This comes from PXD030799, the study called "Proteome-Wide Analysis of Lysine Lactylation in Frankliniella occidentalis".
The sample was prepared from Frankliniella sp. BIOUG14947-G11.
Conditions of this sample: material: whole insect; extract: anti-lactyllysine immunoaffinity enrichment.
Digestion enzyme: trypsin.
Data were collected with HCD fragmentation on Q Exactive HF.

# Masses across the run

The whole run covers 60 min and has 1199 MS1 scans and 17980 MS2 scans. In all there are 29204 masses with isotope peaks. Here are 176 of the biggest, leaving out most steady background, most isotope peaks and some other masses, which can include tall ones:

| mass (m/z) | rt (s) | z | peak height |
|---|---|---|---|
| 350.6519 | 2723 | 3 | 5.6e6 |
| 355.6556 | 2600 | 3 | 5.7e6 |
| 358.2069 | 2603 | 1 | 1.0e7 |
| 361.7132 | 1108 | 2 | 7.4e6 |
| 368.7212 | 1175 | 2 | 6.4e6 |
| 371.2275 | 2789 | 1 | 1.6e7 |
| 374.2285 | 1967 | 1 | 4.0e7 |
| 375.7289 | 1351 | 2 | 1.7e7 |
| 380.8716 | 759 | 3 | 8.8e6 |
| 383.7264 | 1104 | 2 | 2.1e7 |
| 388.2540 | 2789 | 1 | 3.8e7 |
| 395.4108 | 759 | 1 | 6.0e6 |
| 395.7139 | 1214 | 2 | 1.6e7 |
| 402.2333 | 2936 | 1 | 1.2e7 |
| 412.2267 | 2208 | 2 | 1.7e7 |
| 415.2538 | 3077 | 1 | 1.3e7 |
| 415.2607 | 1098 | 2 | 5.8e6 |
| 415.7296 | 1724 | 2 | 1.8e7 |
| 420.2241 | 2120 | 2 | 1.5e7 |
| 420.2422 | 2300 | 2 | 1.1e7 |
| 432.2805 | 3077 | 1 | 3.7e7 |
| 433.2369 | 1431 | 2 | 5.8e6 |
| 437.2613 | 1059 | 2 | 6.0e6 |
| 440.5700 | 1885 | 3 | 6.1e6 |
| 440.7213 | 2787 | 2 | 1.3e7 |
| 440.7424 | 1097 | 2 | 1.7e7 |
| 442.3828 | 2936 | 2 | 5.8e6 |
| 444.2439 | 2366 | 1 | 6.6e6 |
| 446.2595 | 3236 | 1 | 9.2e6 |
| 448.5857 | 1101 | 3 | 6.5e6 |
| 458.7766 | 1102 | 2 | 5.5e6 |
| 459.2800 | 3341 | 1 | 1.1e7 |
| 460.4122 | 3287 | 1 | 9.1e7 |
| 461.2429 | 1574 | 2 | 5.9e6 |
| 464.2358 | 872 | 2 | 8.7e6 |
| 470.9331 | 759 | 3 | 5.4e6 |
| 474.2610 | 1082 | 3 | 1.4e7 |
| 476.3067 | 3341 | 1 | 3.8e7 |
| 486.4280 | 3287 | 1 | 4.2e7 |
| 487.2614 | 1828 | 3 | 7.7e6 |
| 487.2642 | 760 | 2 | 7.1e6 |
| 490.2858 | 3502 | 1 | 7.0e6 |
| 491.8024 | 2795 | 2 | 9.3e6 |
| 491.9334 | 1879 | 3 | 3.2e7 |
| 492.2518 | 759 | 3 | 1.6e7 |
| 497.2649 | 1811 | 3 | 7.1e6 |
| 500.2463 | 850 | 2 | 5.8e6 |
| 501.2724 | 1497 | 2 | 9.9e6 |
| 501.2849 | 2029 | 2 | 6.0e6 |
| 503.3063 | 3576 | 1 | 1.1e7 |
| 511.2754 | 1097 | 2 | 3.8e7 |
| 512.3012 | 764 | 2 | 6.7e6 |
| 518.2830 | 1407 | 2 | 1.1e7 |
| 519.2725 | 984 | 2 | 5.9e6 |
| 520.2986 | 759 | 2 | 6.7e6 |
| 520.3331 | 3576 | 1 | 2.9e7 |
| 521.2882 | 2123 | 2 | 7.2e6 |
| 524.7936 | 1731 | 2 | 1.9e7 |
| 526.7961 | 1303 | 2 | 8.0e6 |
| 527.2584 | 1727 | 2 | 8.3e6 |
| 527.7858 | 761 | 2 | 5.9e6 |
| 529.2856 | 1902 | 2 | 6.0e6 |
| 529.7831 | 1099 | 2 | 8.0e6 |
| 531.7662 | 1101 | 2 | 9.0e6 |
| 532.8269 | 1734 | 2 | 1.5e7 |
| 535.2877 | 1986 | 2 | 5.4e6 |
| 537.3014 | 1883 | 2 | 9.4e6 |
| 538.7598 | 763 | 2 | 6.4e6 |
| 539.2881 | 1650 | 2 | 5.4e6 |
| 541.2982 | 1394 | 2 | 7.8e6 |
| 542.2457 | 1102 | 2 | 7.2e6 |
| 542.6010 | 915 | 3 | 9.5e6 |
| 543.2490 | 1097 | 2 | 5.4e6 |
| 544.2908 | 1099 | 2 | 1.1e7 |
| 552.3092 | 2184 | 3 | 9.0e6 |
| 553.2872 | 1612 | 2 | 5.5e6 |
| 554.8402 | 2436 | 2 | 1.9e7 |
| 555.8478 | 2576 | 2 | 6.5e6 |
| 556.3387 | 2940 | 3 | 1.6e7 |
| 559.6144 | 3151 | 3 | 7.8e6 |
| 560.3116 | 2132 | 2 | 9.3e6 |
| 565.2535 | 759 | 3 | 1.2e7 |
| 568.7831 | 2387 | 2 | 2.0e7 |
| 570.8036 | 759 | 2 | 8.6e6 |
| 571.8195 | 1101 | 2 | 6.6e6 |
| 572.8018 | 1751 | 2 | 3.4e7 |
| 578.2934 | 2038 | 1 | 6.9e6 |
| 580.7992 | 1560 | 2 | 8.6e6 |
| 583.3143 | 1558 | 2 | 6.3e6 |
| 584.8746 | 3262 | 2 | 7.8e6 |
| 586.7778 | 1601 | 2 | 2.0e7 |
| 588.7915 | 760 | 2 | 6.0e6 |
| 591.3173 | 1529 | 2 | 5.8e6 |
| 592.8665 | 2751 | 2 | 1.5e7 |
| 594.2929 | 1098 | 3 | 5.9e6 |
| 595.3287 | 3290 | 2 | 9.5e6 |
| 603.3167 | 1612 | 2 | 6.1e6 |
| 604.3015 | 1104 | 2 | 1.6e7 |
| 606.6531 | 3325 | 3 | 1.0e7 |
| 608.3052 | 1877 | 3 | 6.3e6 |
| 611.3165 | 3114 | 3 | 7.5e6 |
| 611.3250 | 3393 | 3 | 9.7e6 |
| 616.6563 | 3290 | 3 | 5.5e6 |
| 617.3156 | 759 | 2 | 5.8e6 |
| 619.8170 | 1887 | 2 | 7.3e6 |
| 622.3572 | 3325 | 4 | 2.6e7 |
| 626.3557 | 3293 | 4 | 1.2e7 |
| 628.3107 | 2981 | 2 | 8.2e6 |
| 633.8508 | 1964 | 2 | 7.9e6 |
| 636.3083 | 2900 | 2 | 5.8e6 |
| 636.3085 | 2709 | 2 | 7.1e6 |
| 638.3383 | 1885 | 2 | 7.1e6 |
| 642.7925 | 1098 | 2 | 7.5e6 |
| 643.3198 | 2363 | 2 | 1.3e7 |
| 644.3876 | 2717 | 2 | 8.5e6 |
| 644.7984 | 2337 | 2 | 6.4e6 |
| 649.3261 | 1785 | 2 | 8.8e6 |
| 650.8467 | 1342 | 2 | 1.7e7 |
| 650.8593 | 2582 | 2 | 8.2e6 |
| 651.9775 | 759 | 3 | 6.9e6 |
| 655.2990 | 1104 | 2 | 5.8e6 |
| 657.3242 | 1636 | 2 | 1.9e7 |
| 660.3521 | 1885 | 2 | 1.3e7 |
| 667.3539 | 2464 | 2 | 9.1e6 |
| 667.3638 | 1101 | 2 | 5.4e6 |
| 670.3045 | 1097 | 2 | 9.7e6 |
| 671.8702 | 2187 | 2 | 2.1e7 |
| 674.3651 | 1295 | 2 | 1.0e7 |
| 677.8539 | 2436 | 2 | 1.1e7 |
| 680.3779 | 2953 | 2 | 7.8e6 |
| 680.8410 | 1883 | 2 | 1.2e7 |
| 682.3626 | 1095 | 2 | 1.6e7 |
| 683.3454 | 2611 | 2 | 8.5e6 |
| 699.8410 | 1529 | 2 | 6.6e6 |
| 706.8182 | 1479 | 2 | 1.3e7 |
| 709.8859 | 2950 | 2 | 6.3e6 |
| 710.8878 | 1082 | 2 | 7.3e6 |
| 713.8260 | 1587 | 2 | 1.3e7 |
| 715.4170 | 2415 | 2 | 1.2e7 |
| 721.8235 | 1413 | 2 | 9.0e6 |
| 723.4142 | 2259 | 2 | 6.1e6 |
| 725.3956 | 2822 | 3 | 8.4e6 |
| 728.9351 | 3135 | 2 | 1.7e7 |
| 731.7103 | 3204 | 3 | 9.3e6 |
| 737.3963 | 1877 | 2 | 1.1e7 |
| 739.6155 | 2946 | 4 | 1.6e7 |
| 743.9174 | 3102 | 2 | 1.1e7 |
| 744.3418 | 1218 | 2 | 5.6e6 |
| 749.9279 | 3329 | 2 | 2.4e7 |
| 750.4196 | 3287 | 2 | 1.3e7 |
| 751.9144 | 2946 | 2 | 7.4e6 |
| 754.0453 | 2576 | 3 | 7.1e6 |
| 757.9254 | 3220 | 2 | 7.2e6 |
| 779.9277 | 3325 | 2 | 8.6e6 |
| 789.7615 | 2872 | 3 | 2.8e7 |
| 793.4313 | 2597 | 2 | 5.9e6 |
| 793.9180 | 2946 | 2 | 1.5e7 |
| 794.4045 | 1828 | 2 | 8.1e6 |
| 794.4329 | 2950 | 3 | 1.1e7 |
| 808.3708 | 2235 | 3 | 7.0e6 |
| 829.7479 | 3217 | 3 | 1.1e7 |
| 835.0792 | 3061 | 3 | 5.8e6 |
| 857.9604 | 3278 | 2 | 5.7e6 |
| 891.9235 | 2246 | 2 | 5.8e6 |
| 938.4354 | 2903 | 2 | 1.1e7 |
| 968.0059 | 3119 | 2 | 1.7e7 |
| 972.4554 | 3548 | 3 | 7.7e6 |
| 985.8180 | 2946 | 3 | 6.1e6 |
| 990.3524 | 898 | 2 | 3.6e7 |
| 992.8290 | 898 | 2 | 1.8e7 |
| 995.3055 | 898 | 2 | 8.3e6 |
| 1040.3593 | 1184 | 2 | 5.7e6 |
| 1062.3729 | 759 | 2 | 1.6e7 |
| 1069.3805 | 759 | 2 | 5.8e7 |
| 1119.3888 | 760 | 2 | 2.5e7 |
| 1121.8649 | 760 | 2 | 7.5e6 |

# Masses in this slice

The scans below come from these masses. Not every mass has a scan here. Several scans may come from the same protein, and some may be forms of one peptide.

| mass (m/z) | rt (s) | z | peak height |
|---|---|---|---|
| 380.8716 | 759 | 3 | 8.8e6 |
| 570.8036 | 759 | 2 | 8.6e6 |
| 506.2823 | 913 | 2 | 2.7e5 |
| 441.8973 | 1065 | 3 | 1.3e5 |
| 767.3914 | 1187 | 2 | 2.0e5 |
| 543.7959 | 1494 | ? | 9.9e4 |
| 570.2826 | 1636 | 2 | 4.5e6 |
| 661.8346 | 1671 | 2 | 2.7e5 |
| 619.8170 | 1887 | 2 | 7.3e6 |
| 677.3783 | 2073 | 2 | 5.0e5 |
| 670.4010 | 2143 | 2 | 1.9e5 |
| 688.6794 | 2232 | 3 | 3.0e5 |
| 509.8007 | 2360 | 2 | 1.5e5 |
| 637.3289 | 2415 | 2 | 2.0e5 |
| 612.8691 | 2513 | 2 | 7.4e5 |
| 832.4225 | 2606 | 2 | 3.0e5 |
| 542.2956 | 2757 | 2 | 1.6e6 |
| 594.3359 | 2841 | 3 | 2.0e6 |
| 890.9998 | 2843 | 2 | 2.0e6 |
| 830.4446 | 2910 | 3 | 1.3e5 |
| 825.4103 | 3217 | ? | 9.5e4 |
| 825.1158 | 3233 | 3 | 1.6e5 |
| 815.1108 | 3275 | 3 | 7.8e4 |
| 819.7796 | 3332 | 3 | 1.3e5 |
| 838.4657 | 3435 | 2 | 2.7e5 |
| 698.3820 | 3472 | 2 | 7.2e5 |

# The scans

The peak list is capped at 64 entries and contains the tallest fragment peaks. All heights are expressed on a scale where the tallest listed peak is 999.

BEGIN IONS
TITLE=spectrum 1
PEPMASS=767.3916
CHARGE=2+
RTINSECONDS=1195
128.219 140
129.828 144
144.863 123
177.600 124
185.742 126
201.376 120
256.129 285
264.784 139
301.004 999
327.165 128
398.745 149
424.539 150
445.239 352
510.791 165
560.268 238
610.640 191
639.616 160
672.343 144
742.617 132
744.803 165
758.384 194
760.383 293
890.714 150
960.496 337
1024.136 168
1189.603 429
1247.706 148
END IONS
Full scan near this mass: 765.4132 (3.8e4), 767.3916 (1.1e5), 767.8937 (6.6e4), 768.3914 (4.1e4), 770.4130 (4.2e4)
Candidates, best first:
  ATTATQK(lac)TVDGPSGK (possible)
Protein: Glyceraldehyde-3-phosphate dehydrogenase (LOC113206897, A0A6J1SCP8, Frankliniella occidentalis), if the peptide is right
Fragment assignments: 1189.603 -> y11+ | 445.239 -> y5+ | 960.496 -> y9+ | 760.383 -> y8+ | 256.129 -> b3-H2O+ | 560.268 -> y6+ | 758.384 -> precursor-H2O++ | 672.343 -> y13-H2O++ | 327.165 -> b4-H2O+

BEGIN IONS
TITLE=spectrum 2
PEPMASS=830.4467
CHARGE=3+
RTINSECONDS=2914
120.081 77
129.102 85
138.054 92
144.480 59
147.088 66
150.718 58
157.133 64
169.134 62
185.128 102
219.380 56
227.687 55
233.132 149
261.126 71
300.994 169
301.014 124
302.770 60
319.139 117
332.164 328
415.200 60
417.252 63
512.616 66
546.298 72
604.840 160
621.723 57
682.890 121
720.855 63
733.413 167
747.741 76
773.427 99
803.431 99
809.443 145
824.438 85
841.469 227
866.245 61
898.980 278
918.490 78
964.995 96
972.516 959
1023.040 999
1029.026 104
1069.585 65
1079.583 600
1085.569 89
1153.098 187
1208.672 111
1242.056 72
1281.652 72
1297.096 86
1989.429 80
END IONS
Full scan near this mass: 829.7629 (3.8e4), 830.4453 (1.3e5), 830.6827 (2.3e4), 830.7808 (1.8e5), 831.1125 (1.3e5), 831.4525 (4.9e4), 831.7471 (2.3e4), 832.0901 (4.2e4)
Candidates, best first:
  IAM(ox)LTFDK(hib)TRPPVAAGATGLAQR picked at isotope +2 (possible)
Protein: Medium-chain specific acyl-CoA dehydrogenase, mitochondrial (LOC113208598, A0A6J1SL22, Frankliniella occidentalis), if the peptide is right
Fragment assignments: 972.516 -> b18++ | 332.164 -> b3+ | 733.413 -> y15++ | 604.840 -> y13++ | 682.890 -> y14++ | 1208.672 -> y13+ | 185.128 -> b2+ | 773.427 -> y8+ | 120.081 -> Imm-F | 546.298 -> b5+ | 1069.585 -> y20-H2O++ | 157.133 -> a2+

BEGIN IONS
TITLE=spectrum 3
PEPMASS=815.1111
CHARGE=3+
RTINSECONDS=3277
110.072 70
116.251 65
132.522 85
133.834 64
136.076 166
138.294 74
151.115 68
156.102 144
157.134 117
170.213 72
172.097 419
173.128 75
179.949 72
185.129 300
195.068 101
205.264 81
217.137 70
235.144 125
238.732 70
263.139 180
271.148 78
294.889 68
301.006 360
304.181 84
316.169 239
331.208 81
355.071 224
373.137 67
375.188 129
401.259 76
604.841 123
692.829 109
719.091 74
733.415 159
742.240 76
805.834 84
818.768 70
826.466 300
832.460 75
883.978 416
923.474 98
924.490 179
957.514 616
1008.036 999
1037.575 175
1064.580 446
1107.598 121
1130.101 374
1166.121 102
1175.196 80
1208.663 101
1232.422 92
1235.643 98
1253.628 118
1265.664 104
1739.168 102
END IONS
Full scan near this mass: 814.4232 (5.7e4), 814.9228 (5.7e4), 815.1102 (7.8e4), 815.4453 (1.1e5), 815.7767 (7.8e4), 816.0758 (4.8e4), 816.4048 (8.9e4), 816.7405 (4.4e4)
Candidates, best first:
  IAMLTFDK(cm)TRPPVAAGATGLAQR (possible)
Protein: Medium-chain specific acyl-CoA dehydrogenase, mitochondrial (LOC113208598, A0A6J1SL22, Frankliniella occidentalis), if the peptide is right
Fragment assignments: 1008.036 -> y19++ | 957.514 -> y18++ | 1064.580 -> y20++ | 883.978 -> y17++ | 1130.101 -> y21++ | 185.129 -> b2+ | 826.466 -> y16++ | 316.169 -> b3+ | 733.415 -> y15++ | 604.841 -> y13++ | 157.134 -> a2+ | 1235.643 -> b10+

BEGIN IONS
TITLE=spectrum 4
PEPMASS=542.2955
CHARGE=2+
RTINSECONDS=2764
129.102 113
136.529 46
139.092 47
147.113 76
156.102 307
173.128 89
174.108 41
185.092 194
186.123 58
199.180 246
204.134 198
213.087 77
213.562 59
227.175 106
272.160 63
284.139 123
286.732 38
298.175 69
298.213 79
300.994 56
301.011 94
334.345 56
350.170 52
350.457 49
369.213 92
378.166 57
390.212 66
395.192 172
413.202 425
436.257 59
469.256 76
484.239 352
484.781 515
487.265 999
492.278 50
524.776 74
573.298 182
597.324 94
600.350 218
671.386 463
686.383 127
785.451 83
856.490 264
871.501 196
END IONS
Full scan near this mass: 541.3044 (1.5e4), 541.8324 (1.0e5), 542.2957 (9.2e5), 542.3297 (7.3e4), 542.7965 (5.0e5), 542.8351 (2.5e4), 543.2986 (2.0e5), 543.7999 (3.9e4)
Candidates, best first:
  DPK(lac)AIPWGK (probable)
Protein: Glyceraldehyde-3-phosphate dehydrogenase (LOC113206897, A0A6J1SCP8, Frankliniella occidentalis)
Fragment assignments: 487.265 -> y4+ | 484.781 -> y8++ | 671.386 -> y6+ | 413.202 -> b3+ | 484.239 -> b4+ | 600.350 -> y5+ | 204.134 -> y2+ | 871.501 -> y7+ | 185.092 -> a2+ | 395.192 -> b3-H2O+ | 284.139 -> int(PW) | 129.102 -> y1-H2O+ | 597.324 -> b5+ | 369.213 -> int(PK(lac)A) | 213.087 -> b2+ | 147.113 -> y1+ | 469.256 -> y4-H2O+ | 298.175 -> int(PK(lac)) | 390.212 -> y3+ | 272.160 -> int(K(lac)A) | 436.257 -> y7++ | 186.123 -> y2-H2O+

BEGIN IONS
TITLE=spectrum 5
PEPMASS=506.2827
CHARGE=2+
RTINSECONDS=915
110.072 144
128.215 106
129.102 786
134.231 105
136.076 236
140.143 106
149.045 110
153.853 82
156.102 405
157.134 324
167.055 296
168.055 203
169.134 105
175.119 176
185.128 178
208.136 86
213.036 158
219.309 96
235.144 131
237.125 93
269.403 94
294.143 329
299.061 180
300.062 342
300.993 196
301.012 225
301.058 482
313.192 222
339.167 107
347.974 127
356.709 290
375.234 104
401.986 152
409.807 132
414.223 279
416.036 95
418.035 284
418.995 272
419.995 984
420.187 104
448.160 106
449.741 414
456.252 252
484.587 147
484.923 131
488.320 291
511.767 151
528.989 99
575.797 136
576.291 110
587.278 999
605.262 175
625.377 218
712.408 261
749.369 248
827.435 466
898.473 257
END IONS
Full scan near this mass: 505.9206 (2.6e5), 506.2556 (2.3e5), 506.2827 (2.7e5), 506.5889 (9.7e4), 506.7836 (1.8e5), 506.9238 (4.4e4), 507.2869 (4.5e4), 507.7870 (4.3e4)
Candidates, best first:
  LADSHLK(lac)R (probable)
Protein: Globin-1 subunit beta (LOC113205635, A0A6J1S901, Frankliniella occidentalis)
Fragment assignments: 827.435 -> y6+ | 449.741 -> y7++ | 157.134 -> a2+ | 488.320 -> y3+ | 356.709 -> y5++ | 414.223 -> y6++ | 712.408 -> y5+ | 898.473 -> y7+ | 313.192 -> y4++ | 625.377 -> y4+ | 185.128 -> b2+ | 175.119 -> y1+ | 110.072 -> Imm-H | 375.234 -> y2+

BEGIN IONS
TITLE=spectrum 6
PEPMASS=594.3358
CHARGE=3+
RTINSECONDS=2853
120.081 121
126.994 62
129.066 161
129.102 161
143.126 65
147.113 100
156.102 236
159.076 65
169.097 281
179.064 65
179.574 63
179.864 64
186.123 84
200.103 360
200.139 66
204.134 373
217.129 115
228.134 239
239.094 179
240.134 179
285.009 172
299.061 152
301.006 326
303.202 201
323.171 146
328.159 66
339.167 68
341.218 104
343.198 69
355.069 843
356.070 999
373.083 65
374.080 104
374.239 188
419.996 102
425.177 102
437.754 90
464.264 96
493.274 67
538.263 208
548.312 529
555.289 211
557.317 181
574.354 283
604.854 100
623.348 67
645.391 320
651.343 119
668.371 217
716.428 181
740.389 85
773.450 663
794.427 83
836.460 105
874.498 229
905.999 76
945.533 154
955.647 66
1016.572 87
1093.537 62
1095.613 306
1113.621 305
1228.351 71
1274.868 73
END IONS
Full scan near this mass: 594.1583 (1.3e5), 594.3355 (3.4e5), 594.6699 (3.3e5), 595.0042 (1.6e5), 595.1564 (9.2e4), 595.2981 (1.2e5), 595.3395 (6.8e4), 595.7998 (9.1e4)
Candidates, best first:
  GAAQNIIPAATGAAK(lac)AVGK (probable)
Protein: Glyceraldehyde-3-phosphate dehydrogenase (LOC113206897, A0A6J1SCP8, Frankliniella occidentalis)
Fragment assignments: 773.450 -> y8+ | 548.312 -> y12-H2O++ | 204.134 -> y2+ | 200.103 -> b3+ | 645.391 -> y6+ | 1095.613 -> y12-H2O+ | 1113.621 -> y12+ | 574.354 -> y5+ | 169.097 -> int(PA) | 228.134 -> int(NI) | 874.498 -> y9+ | 668.371 -> b7+ | 555.289 -> b6+ | 538.263 -> b6-NH3+ | 303.202 -> y3+ | 374.239 -> y4+ | 716.428 -> y7+ | 557.317 -> y12++ | 240.134 -> int(PAA) | 129.102 -> y1-H2O+ | 129.066 -> b2+ | 945.533 -> y10+ | 651.343 -> b7-NH3+ | 836.460 -> b9+ | 341.218 -> int(NII) | 425.177 -> b5-NH3+ | 604.854 -> y13-H2O++ | 147.113 -> y1+ | 464.264 -> y10-H2O++ | 437.754 -> y9++ | 1016.572 -> y11+ | 186.123 -> y2-H2O+ | 343.198 -> int(AAK(lac)) | 200.139 -> int(NI-CO) | 328.159 -> b4+ | 159.076 -> int(TG)

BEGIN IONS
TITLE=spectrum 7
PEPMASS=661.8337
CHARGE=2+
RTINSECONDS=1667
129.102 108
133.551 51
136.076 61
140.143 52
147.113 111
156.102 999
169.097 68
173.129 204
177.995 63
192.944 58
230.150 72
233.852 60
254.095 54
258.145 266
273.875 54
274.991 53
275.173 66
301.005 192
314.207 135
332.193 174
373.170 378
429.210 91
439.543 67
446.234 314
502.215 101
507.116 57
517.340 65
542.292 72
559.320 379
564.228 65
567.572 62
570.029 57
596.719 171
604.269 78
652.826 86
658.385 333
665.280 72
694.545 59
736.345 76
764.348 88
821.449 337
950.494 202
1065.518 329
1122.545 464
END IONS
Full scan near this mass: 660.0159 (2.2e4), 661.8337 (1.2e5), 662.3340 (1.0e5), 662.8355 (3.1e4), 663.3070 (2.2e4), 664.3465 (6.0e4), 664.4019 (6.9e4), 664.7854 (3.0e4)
Candidates, best first:
  K(lac)GDEYVINGQK (probable)
Protein: Medium-chain specific acyl-CoA dehydrogenase, mitochondrial (LOC113208598, A0A6J1SL22, Frankliniella occidentalis)
Fragment assignments: 1122.545 -> y10+ | 559.320 -> y5+ | 373.170 -> b3+ | 821.449 -> y7+ | 658.385 -> y6+ | 1065.518 -> y9+ | 446.234 -> y4+ | 258.145 -> b2+ | 173.129 -> a1+ | 950.494 -> y8+ | 332.193 -> y3+ | 147.113 -> y1+ | 129.102 -> y1-H2O+ | 502.215 -> b4+ | 429.210 -> y4-NH3+ | 764.348 -> b6+ | 652.826 -> precursor-H2O++ | 230.150 -> a2+ | 665.280 -> b5+ | 542.292 -> y5-NH3+ | 275.173 -> y2+ | 136.076 -> Imm-Y

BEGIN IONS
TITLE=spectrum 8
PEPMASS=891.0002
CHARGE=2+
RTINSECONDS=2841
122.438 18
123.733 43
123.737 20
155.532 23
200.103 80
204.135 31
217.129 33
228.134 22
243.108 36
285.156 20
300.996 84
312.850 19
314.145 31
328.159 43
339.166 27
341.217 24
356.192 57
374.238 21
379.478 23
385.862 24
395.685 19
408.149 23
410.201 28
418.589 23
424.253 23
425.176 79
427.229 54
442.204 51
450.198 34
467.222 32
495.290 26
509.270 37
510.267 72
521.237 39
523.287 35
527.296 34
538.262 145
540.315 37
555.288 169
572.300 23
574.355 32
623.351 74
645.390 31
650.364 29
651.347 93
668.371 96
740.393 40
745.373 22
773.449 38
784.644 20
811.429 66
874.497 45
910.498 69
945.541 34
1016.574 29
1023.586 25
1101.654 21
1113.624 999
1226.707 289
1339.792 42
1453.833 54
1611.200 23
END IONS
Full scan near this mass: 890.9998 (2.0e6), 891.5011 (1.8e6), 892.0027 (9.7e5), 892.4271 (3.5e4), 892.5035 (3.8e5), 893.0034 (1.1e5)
The same neutral mass as scan 6, in a different charge state and at about the same time. Recurring here: scan 6's y4+, y5+, y6+, y8+, y9+, y10+, y11+ and y12+.
Candidates, best first:
  GAAQNIIPAATGAAK(lac)AVGK (probable)
Protein: Glyceraldehyde-3-phosphate dehydrogenase (LOC113206897, A0A6J1SCP8, Frankliniella occidentalis)
Fragment assignments: 1113.624 -> y12+ | 1226.707 -> y13+ | 555.288 -> b6+ | 538.262 -> b6-NH3+ | 668.371 -> b7+ | 651.347 -> b7-NH3+ | 200.103 -> b3+ | 425.176 -> b5-NH3+ | 356.192 -> int(QNI) | 1453.833 -> y15+ | 427.229 -> int(AQNI) | 442.204 -> b5+ | 874.497 -> y9+ | 328.159 -> b4+ | 1339.792 -> y14+ | 773.449 -> y8+ | 243.108 -> int(QN) | 527.296 -> a6+ | 945.541 -> y10+ | 574.355 -> y5+ | 204.135 -> y2+ | 314.145 -> int(AQN) | 645.390 -> y6+ | 650.364 -> b7-H2O+ | 1016.574 -> y11+ | 341.217 -> int(NII) | 228.134 -> int(NI) | 374.238 -> y4+

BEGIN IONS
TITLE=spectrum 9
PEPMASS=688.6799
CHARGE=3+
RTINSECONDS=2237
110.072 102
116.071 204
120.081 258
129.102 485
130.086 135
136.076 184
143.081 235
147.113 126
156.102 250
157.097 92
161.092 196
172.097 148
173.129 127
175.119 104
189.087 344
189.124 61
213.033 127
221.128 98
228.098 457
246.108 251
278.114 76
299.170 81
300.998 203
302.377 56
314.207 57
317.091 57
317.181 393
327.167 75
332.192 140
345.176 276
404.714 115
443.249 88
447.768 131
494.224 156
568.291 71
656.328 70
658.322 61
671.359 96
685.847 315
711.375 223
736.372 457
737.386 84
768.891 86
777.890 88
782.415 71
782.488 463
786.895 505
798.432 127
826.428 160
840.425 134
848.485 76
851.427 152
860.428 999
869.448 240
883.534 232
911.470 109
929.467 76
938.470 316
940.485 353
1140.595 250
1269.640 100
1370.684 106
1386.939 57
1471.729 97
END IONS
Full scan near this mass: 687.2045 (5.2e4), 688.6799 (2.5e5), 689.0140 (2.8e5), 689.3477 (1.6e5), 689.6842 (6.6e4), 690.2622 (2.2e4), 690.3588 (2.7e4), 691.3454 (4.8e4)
Candidates, best first:
  STGVFTTTEK(lac)ASAHLEGGAK (probable)
Protein: Glyceraldehyde-3-phosphate dehydrogenase (LOC113206897, A0A6J1SCP8, Frankliniella occidentalis)
Fragment assignments: 860.428 -> y16++ | 786.895 -> y15++ | 129.102 -> y1-H2O+ | 736.372 -> y14++ | 228.098 -> b3-H2O+ | 317.181 -> a4+ | 940.485 -> y10+ | 189.087 -> b2+ | 938.470 -> y18++ | 685.847 -> y13++ | 345.176 -> b4+ | 120.081 -> Imm-F | 246.108 -> b3+ | 1140.595 -> y11+ | 869.448 -> y9+ | 711.375 -> y7+ | 161.092 -> a2+ | 851.427 -> y9-H2O+ | 332.192 -> y4+ | 130.086 -> y1-NH3+ | 147.113 -> y1+ | 1370.684 -> y13+ | 110.072 -> Imm-H | 1269.640 -> y12+ | 1471.729 -> y14+ | 157.097 -> int(GV) | 777.890 -> y15-H2O++ | 929.467 -> y18-H2O++ | 327.167 -> b4-H2O+ | 782.415 -> y8+

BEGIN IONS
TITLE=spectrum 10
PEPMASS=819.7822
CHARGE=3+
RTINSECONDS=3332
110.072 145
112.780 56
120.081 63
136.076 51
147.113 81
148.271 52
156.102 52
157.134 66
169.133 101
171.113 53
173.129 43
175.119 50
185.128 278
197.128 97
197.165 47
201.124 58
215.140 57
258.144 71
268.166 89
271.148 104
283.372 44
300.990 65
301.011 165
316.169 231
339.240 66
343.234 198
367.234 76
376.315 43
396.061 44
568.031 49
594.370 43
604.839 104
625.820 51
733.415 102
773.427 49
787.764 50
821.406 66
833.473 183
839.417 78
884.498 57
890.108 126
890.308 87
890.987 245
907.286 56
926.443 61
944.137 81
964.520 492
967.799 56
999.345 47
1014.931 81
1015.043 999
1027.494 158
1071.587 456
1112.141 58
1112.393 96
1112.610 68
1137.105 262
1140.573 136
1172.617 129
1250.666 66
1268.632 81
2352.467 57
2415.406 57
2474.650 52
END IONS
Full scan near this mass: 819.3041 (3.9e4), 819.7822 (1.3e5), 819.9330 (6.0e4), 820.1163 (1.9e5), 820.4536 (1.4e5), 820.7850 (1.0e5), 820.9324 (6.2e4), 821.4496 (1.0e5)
Candidates, best first:
  IAMLTFDK(lac)TRPPVAAGATGLAQR (probable)
Protein: Medium-chain specific acyl-CoA dehydrogenase, mitochondrial (LOC113208598, A0A6J1SL22, Frankliniella occidentalis)
Fragment assignments: 1015.043 -> y19++ | 964.520 -> y18++ | 1071.587 -> y20++ | 185.128 -> b2+ | 1137.105 -> y21++ | 890.987 -> y17++ | 316.169 -> b3+ | 833.473 -> y16++ | 1172.617 -> y22++ | 604.839 -> y13++ | 733.415 -> y15++ | 169.133 -> int(PV-CO) | 197.128 -> int(PV) | 268.166 -> int(PVA) | 157.134 -> a2+ | 120.081 -> Imm-F | 215.140 -> int(LT) | 171.113 -> int(VA) | 175.119 -> y1+ | 773.427 -> y8+

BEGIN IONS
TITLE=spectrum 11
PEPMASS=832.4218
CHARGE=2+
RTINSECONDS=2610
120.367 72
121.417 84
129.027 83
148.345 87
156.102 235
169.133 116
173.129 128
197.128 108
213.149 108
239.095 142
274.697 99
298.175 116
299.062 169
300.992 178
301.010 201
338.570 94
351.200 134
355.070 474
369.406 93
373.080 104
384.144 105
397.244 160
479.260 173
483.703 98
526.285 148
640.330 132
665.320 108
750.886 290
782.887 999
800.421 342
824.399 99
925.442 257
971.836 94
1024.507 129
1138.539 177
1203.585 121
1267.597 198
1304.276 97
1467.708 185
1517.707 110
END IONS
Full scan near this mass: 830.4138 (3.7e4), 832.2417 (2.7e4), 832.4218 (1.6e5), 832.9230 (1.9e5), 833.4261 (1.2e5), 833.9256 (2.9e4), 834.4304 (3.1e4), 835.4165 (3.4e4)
Candidates, best first:
  VPK(lac)ENVLM(ox)GEGAGFK (probable)
Protein: Medium-chain specific acyl-CoA dehydrogenase, mitochondrial (LOC113208598, A0A6J1SL22, Frankliniella occidentalis)
Fragment assignments: 782.887 -> y14++ | 800.421 -> precursor-CH4SO++ | 750.886 -> y14-CH4SO++ | 925.442 -> y9+ | 1267.597 -> y12+ | 1467.708 -> y13+ | 1138.539 -> y11+ | 479.260 -> y5+ | 397.244 -> b3+ | 526.285 -> b4+ | 351.200 -> y3+ | 640.330 -> b5+ | 1024.507 -> y10+ | 298.175 -> int(PK(lac)) | 169.133 -> a2+ | 1517.707 -> b14+ | 197.128 -> b2+ | 665.320 -> y7+

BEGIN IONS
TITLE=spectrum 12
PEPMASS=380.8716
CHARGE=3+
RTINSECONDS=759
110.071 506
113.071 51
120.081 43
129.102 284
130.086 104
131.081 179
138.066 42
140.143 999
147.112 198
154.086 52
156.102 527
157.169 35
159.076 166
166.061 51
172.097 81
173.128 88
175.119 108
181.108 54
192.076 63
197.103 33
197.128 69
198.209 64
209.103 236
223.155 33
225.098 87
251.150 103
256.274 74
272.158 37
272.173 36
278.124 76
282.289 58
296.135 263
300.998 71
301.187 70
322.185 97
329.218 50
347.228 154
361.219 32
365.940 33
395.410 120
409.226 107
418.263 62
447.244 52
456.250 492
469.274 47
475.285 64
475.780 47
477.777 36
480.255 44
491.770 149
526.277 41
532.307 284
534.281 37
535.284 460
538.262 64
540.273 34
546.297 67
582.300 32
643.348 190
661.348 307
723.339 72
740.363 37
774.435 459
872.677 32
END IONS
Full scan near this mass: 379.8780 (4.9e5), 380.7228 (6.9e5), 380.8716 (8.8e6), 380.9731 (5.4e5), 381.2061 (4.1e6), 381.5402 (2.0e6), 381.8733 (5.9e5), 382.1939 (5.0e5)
Candidates, best first:
  ASAHLEGGAK(lac)K (probable)
Protein: Glyceraldehyde-3-phosphate dehydrogenase (LOC113206897, A0A6J1SCP8, Frankliniella occidentalis)
Fragment assignments: 110.071 -> Imm-H | 456.250 -> y8++ | 535.284 -> y10++ | 774.435 -> y7+ | 661.348 -> y6+ | 129.102 -> y1-H2O+ | 532.307 -> y5+ | 296.135 -> int(SAH) | 209.103 -> int(AH) | 147.112 -> y1+ | 131.081 -> a2+ | 159.076 -> b2+ | 347.228 -> y2+ | 491.770 -> y9++ | 130.086 -> y1-NH3+ | 251.150 -> int(HL) | 322.185 -> int(AHL) | 278.124 -> int(SAH-H2O) | 723.339 -> b8+ | 475.285 -> y4+ | 418.263 -> y3+ | 181.108 -> int(AH-CO) | 447.244 -> y8-H2O++ | 329.218 -> y2-H2O+ | 480.255 -> b5+ | 526.277 -> y10-H2O++ | 272.158 -> int(AK(lac)) | 223.155 -> int(HL-CO)

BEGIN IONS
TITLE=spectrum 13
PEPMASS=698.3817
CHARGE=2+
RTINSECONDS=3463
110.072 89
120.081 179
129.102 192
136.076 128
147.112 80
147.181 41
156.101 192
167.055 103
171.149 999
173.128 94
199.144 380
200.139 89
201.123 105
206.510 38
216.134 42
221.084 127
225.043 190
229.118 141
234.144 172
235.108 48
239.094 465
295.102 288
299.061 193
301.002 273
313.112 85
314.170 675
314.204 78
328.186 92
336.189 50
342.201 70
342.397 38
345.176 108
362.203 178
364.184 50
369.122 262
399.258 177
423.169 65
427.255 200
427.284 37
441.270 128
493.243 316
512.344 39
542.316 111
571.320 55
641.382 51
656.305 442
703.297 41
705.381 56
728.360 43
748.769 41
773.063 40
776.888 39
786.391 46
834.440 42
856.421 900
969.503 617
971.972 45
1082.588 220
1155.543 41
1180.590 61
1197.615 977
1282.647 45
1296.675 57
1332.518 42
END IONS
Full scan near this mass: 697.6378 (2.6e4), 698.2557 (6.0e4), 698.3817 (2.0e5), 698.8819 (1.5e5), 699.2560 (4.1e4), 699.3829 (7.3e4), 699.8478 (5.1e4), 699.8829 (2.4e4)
Candidates, best first:
  VVDLIK(lac)YMQSK (probable)
Protein: Glyceraldehyde-3-phosphate dehydrogenase (LOC113206897, A0A6J1SCP8, Frankliniella occidentalis)
Fragment assignments: 171.149 -> a2+ | 1197.615 -> y9+ | 856.421 -> y6+ | 314.170 -> b3+ | 969.503 -> y7+ | 656.305 -> y5+ | 199.144 -> b2+ | 493.243 -> y4+ | 1082.588 -> y8+ | 427.255 -> b4+ | 129.102 -> y1-H2O+ | 362.203 -> y3+ | 399.258 -> a4+ | 234.144 -> y2+ | 229.118 -> int(DL) | 441.270 -> int(VDLI) | 136.076 -> Imm-Y | 542.316 -> int(DLIK(lac)) | 345.176 -> y3-NH3+ | 201.123 -> int(DL-CO) | 328.186 -> int(VDL) | 147.112 -> y1+ | 314.204 -> int(IK(lac)) | 342.201 -> int(DLI) | 423.169 -> int(YMQ) | 1180.590 -> y9-NH3+ | 1296.675 -> y10+ | 336.189 -> int(K(lac)Y-CO) | 364.184 -> int(K(lac)Y) | 216.134 -> y2-H2O+

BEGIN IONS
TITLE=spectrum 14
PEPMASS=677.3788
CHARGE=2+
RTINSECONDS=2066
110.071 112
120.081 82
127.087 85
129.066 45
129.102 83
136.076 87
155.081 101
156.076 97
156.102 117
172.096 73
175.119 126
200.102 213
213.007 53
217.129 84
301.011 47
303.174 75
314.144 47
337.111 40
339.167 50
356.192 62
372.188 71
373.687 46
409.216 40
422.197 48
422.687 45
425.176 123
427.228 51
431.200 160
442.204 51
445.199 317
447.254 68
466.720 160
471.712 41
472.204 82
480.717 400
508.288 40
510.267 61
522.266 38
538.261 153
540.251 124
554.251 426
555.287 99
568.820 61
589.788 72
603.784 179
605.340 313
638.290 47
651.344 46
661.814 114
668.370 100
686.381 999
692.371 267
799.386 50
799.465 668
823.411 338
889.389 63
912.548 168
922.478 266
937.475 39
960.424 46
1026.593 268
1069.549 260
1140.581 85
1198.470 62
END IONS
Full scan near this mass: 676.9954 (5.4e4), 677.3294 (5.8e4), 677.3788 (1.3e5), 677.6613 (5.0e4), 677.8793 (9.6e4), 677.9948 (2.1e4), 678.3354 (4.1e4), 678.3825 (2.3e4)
Compared with scan 6, the neutral mass is about 427.24 Da lighter. Shared peaks include that scan's b2+, b3+, b6+ and b7+. Shifted by that mass: scan 6's y9+ to 447.254 (y5+ here), y12+ to 686.381 (y8+ here).
Candidates, best first:
  GAAQNIIPAATGAAK (confident)
Protein: Glyceraldehyde-3-phosphate dehydrogenase (LOC113206897, A0A6J1SCP8, Frankliniella occidentalis)
Fragment assignments: 686.381 -> y8+ | 799.465 -> y9+ | 1026.593 -> y11+ | 200.102 -> b3+ | 912.548 -> y10+ | 538.261 -> b6-NH3+ | 425.176 -> b5-NH3+ | 668.370 -> b7+ | 555.287 -> b6+ | 129.102 -> y1-H2O+ | 447.254 -> y5+ | 356.192 -> int(QNI) | 568.820 -> y12-H2O++ | 442.204 -> b5+ | 427.228 -> int(AQNI) | 314.144 -> int(AQN) | 651.344 -> b7-NH3+ | 129.066 -> b2+

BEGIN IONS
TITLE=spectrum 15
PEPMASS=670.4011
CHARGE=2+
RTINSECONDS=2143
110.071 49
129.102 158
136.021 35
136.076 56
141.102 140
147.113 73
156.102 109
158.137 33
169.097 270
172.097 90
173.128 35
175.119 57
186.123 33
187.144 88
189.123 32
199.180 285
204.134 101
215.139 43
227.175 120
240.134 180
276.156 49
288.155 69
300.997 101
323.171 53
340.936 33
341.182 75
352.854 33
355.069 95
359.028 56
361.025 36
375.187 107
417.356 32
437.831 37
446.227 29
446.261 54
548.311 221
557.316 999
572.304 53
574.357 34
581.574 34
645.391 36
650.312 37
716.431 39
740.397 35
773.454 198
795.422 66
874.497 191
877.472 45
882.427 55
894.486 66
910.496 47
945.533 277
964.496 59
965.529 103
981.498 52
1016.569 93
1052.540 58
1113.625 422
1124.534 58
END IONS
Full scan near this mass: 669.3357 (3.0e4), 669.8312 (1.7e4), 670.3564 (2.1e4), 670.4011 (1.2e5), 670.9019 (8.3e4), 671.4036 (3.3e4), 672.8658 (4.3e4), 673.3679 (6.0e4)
Relative to scan 6, the neutral mass is about 441.20 Da lighter. Recurring here: scan 6's y6+, y7+, y8+, y9+, y10+, y11+, y12+ and y12++. Moved by the same mass: that scan's b7+ to 227.175 (b2+ here).
Candidates, best first:
  IIPAATGAAK(lac)AVGK (probable)
Protein: Glyceraldehyde-3-phosphate dehydrogenase (LOC113206897, A0A6J1SCP8, Frankliniella occidentalis)
Fragment assignments: 557.316 -> y12++ | 1113.625 -> y12+ | 199.180 -> a2+ | 945.533 -> y10+ | 169.097 -> int(PA) | 548.311 -> y12-H2O++ | 773.454 -> y8+ | 874.497 -> y9+ | 240.134 -> int(PAA) | 129.102 -> y1-H2O+ | 141.102 -> int(PA-CO) | 227.175 -> b2+ | 204.134 -> y2+ | 1016.569 -> y11+ | 341.182 -> int(PAAT) | 147.113 -> y1+ | 716.431 -> y7+ | 645.391 -> y6+ | 574.357 -> y5+ | 186.123 -> y2-H2O+

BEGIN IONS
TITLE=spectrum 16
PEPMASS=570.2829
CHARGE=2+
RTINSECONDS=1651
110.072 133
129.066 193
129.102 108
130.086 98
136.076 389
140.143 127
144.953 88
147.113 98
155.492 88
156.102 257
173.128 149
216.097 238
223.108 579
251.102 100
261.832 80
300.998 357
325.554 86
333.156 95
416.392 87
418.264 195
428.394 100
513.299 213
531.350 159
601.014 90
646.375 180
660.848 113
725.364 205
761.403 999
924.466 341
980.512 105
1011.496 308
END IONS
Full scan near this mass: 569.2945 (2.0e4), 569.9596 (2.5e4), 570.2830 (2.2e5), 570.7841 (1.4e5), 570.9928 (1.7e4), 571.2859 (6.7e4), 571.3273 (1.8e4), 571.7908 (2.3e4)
Candidates, best first:
  GASYDDIK(lac)AK (probable)
Protein: Glyceraldehyde-3-phosphate dehydrogenase (LOC113206897, A0A6J1SCP8, Frankliniella occidentalis)
Fragment assignments: 761.403 -> y6+ | 223.108 -> int(SY-CO) | 136.076 -> Imm-Y | 924.466 -> y7+ | 1011.496 -> y8+ | 216.097 -> b3+ | 418.264 -> y3+ | 129.066 -> b2+ | 646.375 -> y5+ | 531.350 -> y4+ | 129.102 -> y1-H2O+ | 251.102 -> int(SY) | 147.113 -> y1+ | 130.086 -> y1-NH3+

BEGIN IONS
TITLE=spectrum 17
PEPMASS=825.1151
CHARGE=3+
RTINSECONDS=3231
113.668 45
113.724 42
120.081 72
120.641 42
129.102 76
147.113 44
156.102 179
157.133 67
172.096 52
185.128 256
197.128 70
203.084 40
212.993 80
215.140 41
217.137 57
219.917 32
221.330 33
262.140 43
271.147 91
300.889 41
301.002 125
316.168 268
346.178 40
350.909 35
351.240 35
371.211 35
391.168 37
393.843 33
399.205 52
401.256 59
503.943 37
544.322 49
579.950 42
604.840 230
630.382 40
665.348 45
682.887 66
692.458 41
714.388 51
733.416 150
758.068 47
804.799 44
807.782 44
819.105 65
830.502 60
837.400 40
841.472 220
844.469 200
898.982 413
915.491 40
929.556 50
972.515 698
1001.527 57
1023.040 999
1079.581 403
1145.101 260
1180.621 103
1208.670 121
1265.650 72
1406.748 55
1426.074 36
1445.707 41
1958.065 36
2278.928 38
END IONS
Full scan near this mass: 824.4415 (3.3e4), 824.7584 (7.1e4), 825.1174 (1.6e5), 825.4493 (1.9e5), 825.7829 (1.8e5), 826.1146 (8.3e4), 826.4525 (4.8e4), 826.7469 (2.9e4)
Candidates, best first:
  IAMLTFDK(lac)TRPP(ox)VAAGATGLAQR (unlikely)
  IAMLTFDK(lac)TRP(ox)PVAAGATGLAQR (unlikely)
These differ only in where the modification sits.
Protein: Medium-chain specific acyl-CoA dehydrogenase, mitochondrial (LOC113208598, A0A6J1SL22, Frankliniella occidentalis), if the peptide is right
Fragment assignments for the leading candidate: 1023.040 -> y19++ | 972.515 -> y18++ | 898.982 -> y17++ | 1079.581 -> y20++ | 316.168 -> b3+ | 1145.101 -> y21++ | 185.128 -> b2+ | 841.472 -> y16++ | 844.469 -> y9+ | 1180.621 -> y22++ | 120.081 -> Imm-F | 197.128 -> int(LT-H2O) | 157.133 -> a2+ | 819.105 -> precursor-H2O+++ | 544.322 -> y5+ | 665.348 -> b11-NH3++ | 215.140 -> int(LT) | 915.491 -> y10+ | 346.178 -> int(MLT) | 203.084 -> int(AM)

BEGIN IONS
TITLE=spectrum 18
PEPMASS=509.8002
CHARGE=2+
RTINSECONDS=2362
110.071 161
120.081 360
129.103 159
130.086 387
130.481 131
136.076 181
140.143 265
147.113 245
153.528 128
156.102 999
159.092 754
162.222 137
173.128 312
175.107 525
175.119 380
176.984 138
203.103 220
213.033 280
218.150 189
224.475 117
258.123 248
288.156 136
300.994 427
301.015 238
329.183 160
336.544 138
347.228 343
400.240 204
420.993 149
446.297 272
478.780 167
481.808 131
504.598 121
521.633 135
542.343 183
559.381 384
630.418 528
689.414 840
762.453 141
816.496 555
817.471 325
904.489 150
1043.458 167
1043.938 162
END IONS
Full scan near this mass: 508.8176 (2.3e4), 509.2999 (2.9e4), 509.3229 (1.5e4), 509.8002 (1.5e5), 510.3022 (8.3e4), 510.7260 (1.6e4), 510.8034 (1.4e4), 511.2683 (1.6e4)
Candidates, best first:
  TTWAIVK(lac)K (probable)
Protein: Globin-1 subunit beta (LOC113205635, A0A6J1S901, Frankliniella occidentalis)
Fragment assignments: 159.092 -> Imm-W | 816.496 -> y6+ | 630.418 -> y5+ | 175.107 -> a2+ | 130.086 -> y1-NH3+ | 559.381 -> y4+ | 347.228 -> y2+ | 446.297 -> y3+ | 147.113 -> y1+ | 203.103 -> b2+ | 400.240 -> y6-NH3++ | 129.103 -> y1-H2O+

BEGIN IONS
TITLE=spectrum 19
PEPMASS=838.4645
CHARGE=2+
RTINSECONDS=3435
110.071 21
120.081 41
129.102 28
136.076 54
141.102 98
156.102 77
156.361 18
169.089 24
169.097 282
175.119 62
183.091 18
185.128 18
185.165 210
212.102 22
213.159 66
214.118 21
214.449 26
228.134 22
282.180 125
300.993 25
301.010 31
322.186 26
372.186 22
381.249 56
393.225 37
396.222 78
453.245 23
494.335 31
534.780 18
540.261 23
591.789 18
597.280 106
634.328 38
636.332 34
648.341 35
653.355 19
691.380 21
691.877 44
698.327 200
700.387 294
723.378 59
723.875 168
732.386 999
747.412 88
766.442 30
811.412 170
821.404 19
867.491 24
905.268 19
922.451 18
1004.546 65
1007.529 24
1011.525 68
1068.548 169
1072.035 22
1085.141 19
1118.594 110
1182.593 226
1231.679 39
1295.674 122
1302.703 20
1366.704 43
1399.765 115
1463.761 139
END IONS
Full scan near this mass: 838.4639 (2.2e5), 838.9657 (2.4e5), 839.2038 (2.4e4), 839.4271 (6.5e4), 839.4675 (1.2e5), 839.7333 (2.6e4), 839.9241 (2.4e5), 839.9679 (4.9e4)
Candidates, best first:
  VIPALNGK(lac)LTGM(ox)AFR (probable)
Protein: Glyceraldehyde-3-phosphate dehydrogenase (LOC113206897, A0A6J1SCP8, Frankliniella occidentalis)
Fragment assignments: 732.386 -> y13++ | 700.387 -> y13-CH4SO++ | 169.097 -> int(PA) | 1182.593 -> y10+ | 185.165 -> a2+ | 698.327 -> y6+ | 811.412 -> y7+ | 1068.548 -> y9+ | 723.875 -> y13-NH3++ | 1463.761 -> y13+ | 282.180 -> int(IPA) | 1295.674 -> y11+ | 1399.765 -> y13-CH4SO+ | 1118.594 -> y10-CH4SO+ | 597.280 -> y5+ | 141.102 -> int(PA-CO) | 747.412 -> y7-CH4SO+ | 396.222 -> int(PALN) | 1011.525 -> y8+ | 213.159 -> b2+ | 1004.546 -> y9-CH4SO+ | 175.119 -> y1+ | 723.378 -> y13-H2O++ | 381.249 -> b4+ | 1366.704 -> y12+ | 120.081 -> Imm-F | 1231.679 -> y11-CH4SO+ | 634.328 -> y6-CH4SO+ | 393.225 -> y3+ | 648.341 -> y11++ | 494.335 -> b5+ | 322.186 -> y2+ | 540.261 -> y4+ | 453.245 -> int(PALNG) | 372.186 -> int(NGK(lac)) | 228.134 -> int(LN) | 653.355 -> int(PALNGK(lac)) | 185.128 -> int(AL) | 534.780 -> y9++

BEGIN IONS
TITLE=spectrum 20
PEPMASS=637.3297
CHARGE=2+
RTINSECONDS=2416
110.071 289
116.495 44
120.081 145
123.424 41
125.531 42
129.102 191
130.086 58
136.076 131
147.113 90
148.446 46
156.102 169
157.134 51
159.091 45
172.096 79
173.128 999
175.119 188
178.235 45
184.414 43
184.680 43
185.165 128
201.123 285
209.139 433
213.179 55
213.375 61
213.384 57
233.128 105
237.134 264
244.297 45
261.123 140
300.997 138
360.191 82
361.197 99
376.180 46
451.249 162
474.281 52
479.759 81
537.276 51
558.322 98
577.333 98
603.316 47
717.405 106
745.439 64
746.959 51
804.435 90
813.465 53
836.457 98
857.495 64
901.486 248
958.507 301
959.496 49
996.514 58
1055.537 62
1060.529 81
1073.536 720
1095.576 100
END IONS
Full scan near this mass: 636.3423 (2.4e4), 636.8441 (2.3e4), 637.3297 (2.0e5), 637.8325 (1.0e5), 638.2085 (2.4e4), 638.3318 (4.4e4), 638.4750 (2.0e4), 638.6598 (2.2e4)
Candidates, best first:
  TVDGPSGK(cm)LWR (likely)
Protein: Glyceraldehyde-3-phosphate dehydrogenase (LOC113206897, A0A6J1SCP8, Frankliniella occidentalis), if the peptide is right
Fragment assignments: 173.128 -> a2+ | 1073.536 -> y9+ | 958.507 -> y8+ | 201.123 -> b2+ | 901.486 -> y7+ | 175.119 -> y1+ | 451.249 -> y7++ | 717.405 -> y5+ | 361.197 -> y2+ | 804.435 -> y6+ | 479.759 -> y8++ | 1055.537 -> y9-H2O+ | 474.281 -> y3+ | 537.276 -> y9++ | 159.091 -> Imm-W

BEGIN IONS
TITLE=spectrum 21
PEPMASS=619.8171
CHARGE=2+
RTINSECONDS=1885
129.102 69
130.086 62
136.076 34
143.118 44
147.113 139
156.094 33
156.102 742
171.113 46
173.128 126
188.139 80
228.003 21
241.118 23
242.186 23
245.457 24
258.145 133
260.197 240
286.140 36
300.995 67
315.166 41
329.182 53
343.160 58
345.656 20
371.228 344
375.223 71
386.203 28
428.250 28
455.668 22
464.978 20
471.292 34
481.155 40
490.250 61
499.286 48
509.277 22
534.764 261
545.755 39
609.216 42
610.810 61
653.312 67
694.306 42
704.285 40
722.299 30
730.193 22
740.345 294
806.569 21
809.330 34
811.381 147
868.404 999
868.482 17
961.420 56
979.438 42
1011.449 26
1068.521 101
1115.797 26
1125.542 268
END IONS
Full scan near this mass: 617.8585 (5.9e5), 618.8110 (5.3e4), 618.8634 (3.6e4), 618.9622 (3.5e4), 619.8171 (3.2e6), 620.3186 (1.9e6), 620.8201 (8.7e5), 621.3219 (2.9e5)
Candidates, best first:
  LGK(lac)GASYDDIK (probable)
Protein: Glyceraldehyde-3-phosphate dehydrogenase (LOC113206897, A0A6J1SCP8, Frankliniella occidentalis)
Fragment assignments: 868.404 -> y8+ | 371.228 -> b3+ | 740.345 -> y6+ | 1125.542 -> y10+ | 534.764 -> y9++ | 260.197 -> y2+ | 811.381 -> y7+ | 147.113 -> y1+ | 258.145 -> int(GK(lac)) | 1068.521 -> y9+ | 375.223 -> y3+ | 129.102 -> y1-H2O+ | 653.312 -> y5+ | 130.086 -> y1-NH3+ | 490.250 -> y4+ | 610.810 -> precursor-H2O++ | 961.420 -> b9-H2O+ | 329.182 -> int(K(lac)GA) | 499.286 -> b5+ | 171.113 -> b2+ | 143.118 -> a2+ | 979.438 -> b9+ | 315.166 -> int(GK(lac)G) | 481.155 -> int(SYDD) | 136.076 -> Imm-Y | 471.292 -> a5+ | 428.250 -> b4+ | 386.203 -> int(GK(lac)GA) | 242.186 -> y2-H2O+

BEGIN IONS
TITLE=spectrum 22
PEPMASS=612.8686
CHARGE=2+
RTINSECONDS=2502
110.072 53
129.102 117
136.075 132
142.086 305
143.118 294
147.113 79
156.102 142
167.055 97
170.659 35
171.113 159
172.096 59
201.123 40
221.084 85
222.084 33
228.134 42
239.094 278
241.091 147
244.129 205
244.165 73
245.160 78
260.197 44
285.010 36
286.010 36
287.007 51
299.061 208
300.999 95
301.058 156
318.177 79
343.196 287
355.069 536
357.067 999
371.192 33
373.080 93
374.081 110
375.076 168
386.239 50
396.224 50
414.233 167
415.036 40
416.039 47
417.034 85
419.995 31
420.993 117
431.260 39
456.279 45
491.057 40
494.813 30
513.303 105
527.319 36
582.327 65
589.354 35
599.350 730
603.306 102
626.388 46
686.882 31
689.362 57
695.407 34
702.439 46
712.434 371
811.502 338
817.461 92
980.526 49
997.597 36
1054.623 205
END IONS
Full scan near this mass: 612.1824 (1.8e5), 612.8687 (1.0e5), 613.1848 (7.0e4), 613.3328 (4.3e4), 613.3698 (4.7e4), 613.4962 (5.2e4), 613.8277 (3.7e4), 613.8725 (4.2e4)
Candidates, best first:
  AVGK(cm)VIPALNGK (likely)
Protein: Glyceraldehyde-3-phosphate dehydrogenase (LOC113206897, A0A6J1SCP8, Frankliniella occidentalis), if the peptide is right
Fragment assignments: 599.350 -> y6+ | 712.434 -> y7+ | 811.502 -> y8+ | 143.118 -> a2+ | 343.196 -> int(VGK(cm)) | 1054.623 -> y10+ | 414.233 -> b4+ | 171.113 -> b2+ | 129.102 -> y1-H2O+ | 513.303 -> b5+ | 147.113 -> y1+ | 318.177 -> y3+ | 582.327 -> y6-NH3+ | 396.224 -> b4-H2O+ | 386.239 -> a4+ | 626.388 -> b6+ | 456.279 -> int(GK(cm)VI) | 228.134 -> b3+ | 431.260 -> y4+ | 997.597 -> y9+ | 695.407 -> y7-NH3+

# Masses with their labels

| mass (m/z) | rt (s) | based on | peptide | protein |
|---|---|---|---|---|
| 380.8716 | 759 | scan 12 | ASAHLEGGAK(lac)K | Glyceraldehyde-3-phosphate dehydrogenase (A0A6J1SCP8) |
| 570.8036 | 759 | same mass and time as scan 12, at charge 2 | ASAHLEGGAK(lac)K | Glyceraldehyde-3-phosphate dehydrogenase (A0A6J1SCP8) |
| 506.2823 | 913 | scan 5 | LADSHLK(lac)R | Globin-1 subunit beta (A0A6J1S901) |
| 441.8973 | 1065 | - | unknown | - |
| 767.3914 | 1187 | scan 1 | ATTATQK(lac)TVDGPSGK (only a guess) | Glyceraldehyde-3-phosphate dehydrogenase (A0A6J1SCP8), if the peptide is right |
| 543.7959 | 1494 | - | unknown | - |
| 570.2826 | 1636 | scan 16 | GASYDDIK(lac)AK | Glyceraldehyde-3-phosphate dehydrogenase (A0A6J1SCP8) |
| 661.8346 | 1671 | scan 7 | K(lac)GDEYVINGQK | Medium-chain specific acyl-CoA dehydrogenase, mitochondrial (A0A6J1SL22) |
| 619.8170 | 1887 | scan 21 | LGK(lac)GASYDDIK | Glyceraldehyde-3-phosphate dehydrogenase (A0A6J1SCP8) |
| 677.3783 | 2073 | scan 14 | GAAQNIIPAATGAAK | Glyceraldehyde-3-phosphate dehydrogenase (A0A6J1SCP8) |
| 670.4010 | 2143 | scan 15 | IIPAATGAAK(lac)AVGK | Glyceraldehyde-3-phosphate dehydrogenase (A0A6J1SCP8) |
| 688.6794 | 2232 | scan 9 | STGVFTTTEK(lac)ASAHLEGGAK | Glyceraldehyde-3-phosphate dehydrogenase (A0A6J1SCP8) |
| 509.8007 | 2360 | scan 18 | TTWAIVK(lac)K | Globin-1 subunit beta (A0A6J1S901) |
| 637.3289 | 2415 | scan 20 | TVDGPSGK(cm)LWR (uncertain) | Glyceraldehyde-3-phosphate dehydrogenase (A0A6J1SCP8), if the peptide is right |
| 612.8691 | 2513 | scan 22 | AVGK(cm)VIPALNGK (uncertain) | Glyceraldehyde-3-phosphate dehydrogenase (A0A6J1SCP8), if the peptide is right |
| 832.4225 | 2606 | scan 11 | VPK(lac)ENVLM(ox)GEGAGFK | Medium-chain specific acyl-CoA dehydrogenase, mitochondrial (A0A6J1SL22) |
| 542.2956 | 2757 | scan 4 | DPK(lac)AIPWGK | Glyceraldehyde-3-phosphate dehydrogenase (A0A6J1SCP8) |
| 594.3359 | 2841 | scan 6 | GAAQNIIPAATGAAK(lac)AVGK | Glyceraldehyde-3-phosphate dehydrogenase (A0A6J1SCP8) |
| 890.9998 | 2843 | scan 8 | GAAQNIIPAATGAAK(lac)AVGK | Glyceraldehyde-3-phosphate dehydrogenase (A0A6J1SCP8) |
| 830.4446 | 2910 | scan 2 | IAM(ox)LTFDK(hib)TRPPVAAGATGLAQR picked at isotope +2 (only a guess) | Medium-chain specific acyl-CoA dehydrogenase, mitochondrial (A0A6J1SL22), if the peptide is right |
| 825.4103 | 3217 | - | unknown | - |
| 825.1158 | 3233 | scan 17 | IAMLTFDK(lac)TRPP(ox)VAAGATGLAQR (only a guess) | Medium-chain specific acyl-CoA dehydrogenase, mitochondrial (A0A6J1SL22), if the peptide is right |
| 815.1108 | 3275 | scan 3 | IAMLTFDK(cm)TRPPVAAGATGLAQR (only a guess) | Medium-chain specific acyl-CoA dehydrogenase, mitochondrial (A0A6J1SL22), if the peptide is right |
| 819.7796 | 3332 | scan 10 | IAMLTFDK(lac)TRPPVAAGATGLAQR | Medium-chain specific acyl-CoA dehydrogenase, mitochondrial (A0A6J1SL22) |
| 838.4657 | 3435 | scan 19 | VIPALNGK(lac)LTGM(ox)AFR | Glyceraldehyde-3-phosphate dehydrogenase (A0A6J1SCP8) |
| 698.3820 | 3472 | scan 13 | VVDLIK(lac)YMQSK | Glyceraldehyde-3-phosphate dehydrogenase (A0A6J1SCP8) |

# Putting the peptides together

- Scans 4, 6, 8, 9, 12, 13, 14, 15, 16, 19 and 21: 10 peptides of Glyceraldehyde-3-phosphate dehydrogenase (LOC113206897, A0A6J1SCP8, Frankliniella occidentalis). These scans cover residues 78-86, 95-115, 198-231, 246-258 and 321-331 of its 332 residues. Scans 1, 20 and 22 may belong here too.
- Scans 5 and 18: 2 peptides of Globin-1 subunit beta (LOC113205635, A0A6J1S901, Frankliniella occidentalis). These scans cover residues 33-40 and 112-119 of its 174 residues.
- Scans 7, 10 and 11: 3 peptides of Medium-chain specific acyl-CoA dehydrogenase, mitochondrial (LOC113208598, A0A6J1SL22, Frankliniella occidentalis). These scans cover residues 181-191 and 259-296 of its 425 residues. Scans 2, 3 and 17 may belong here too.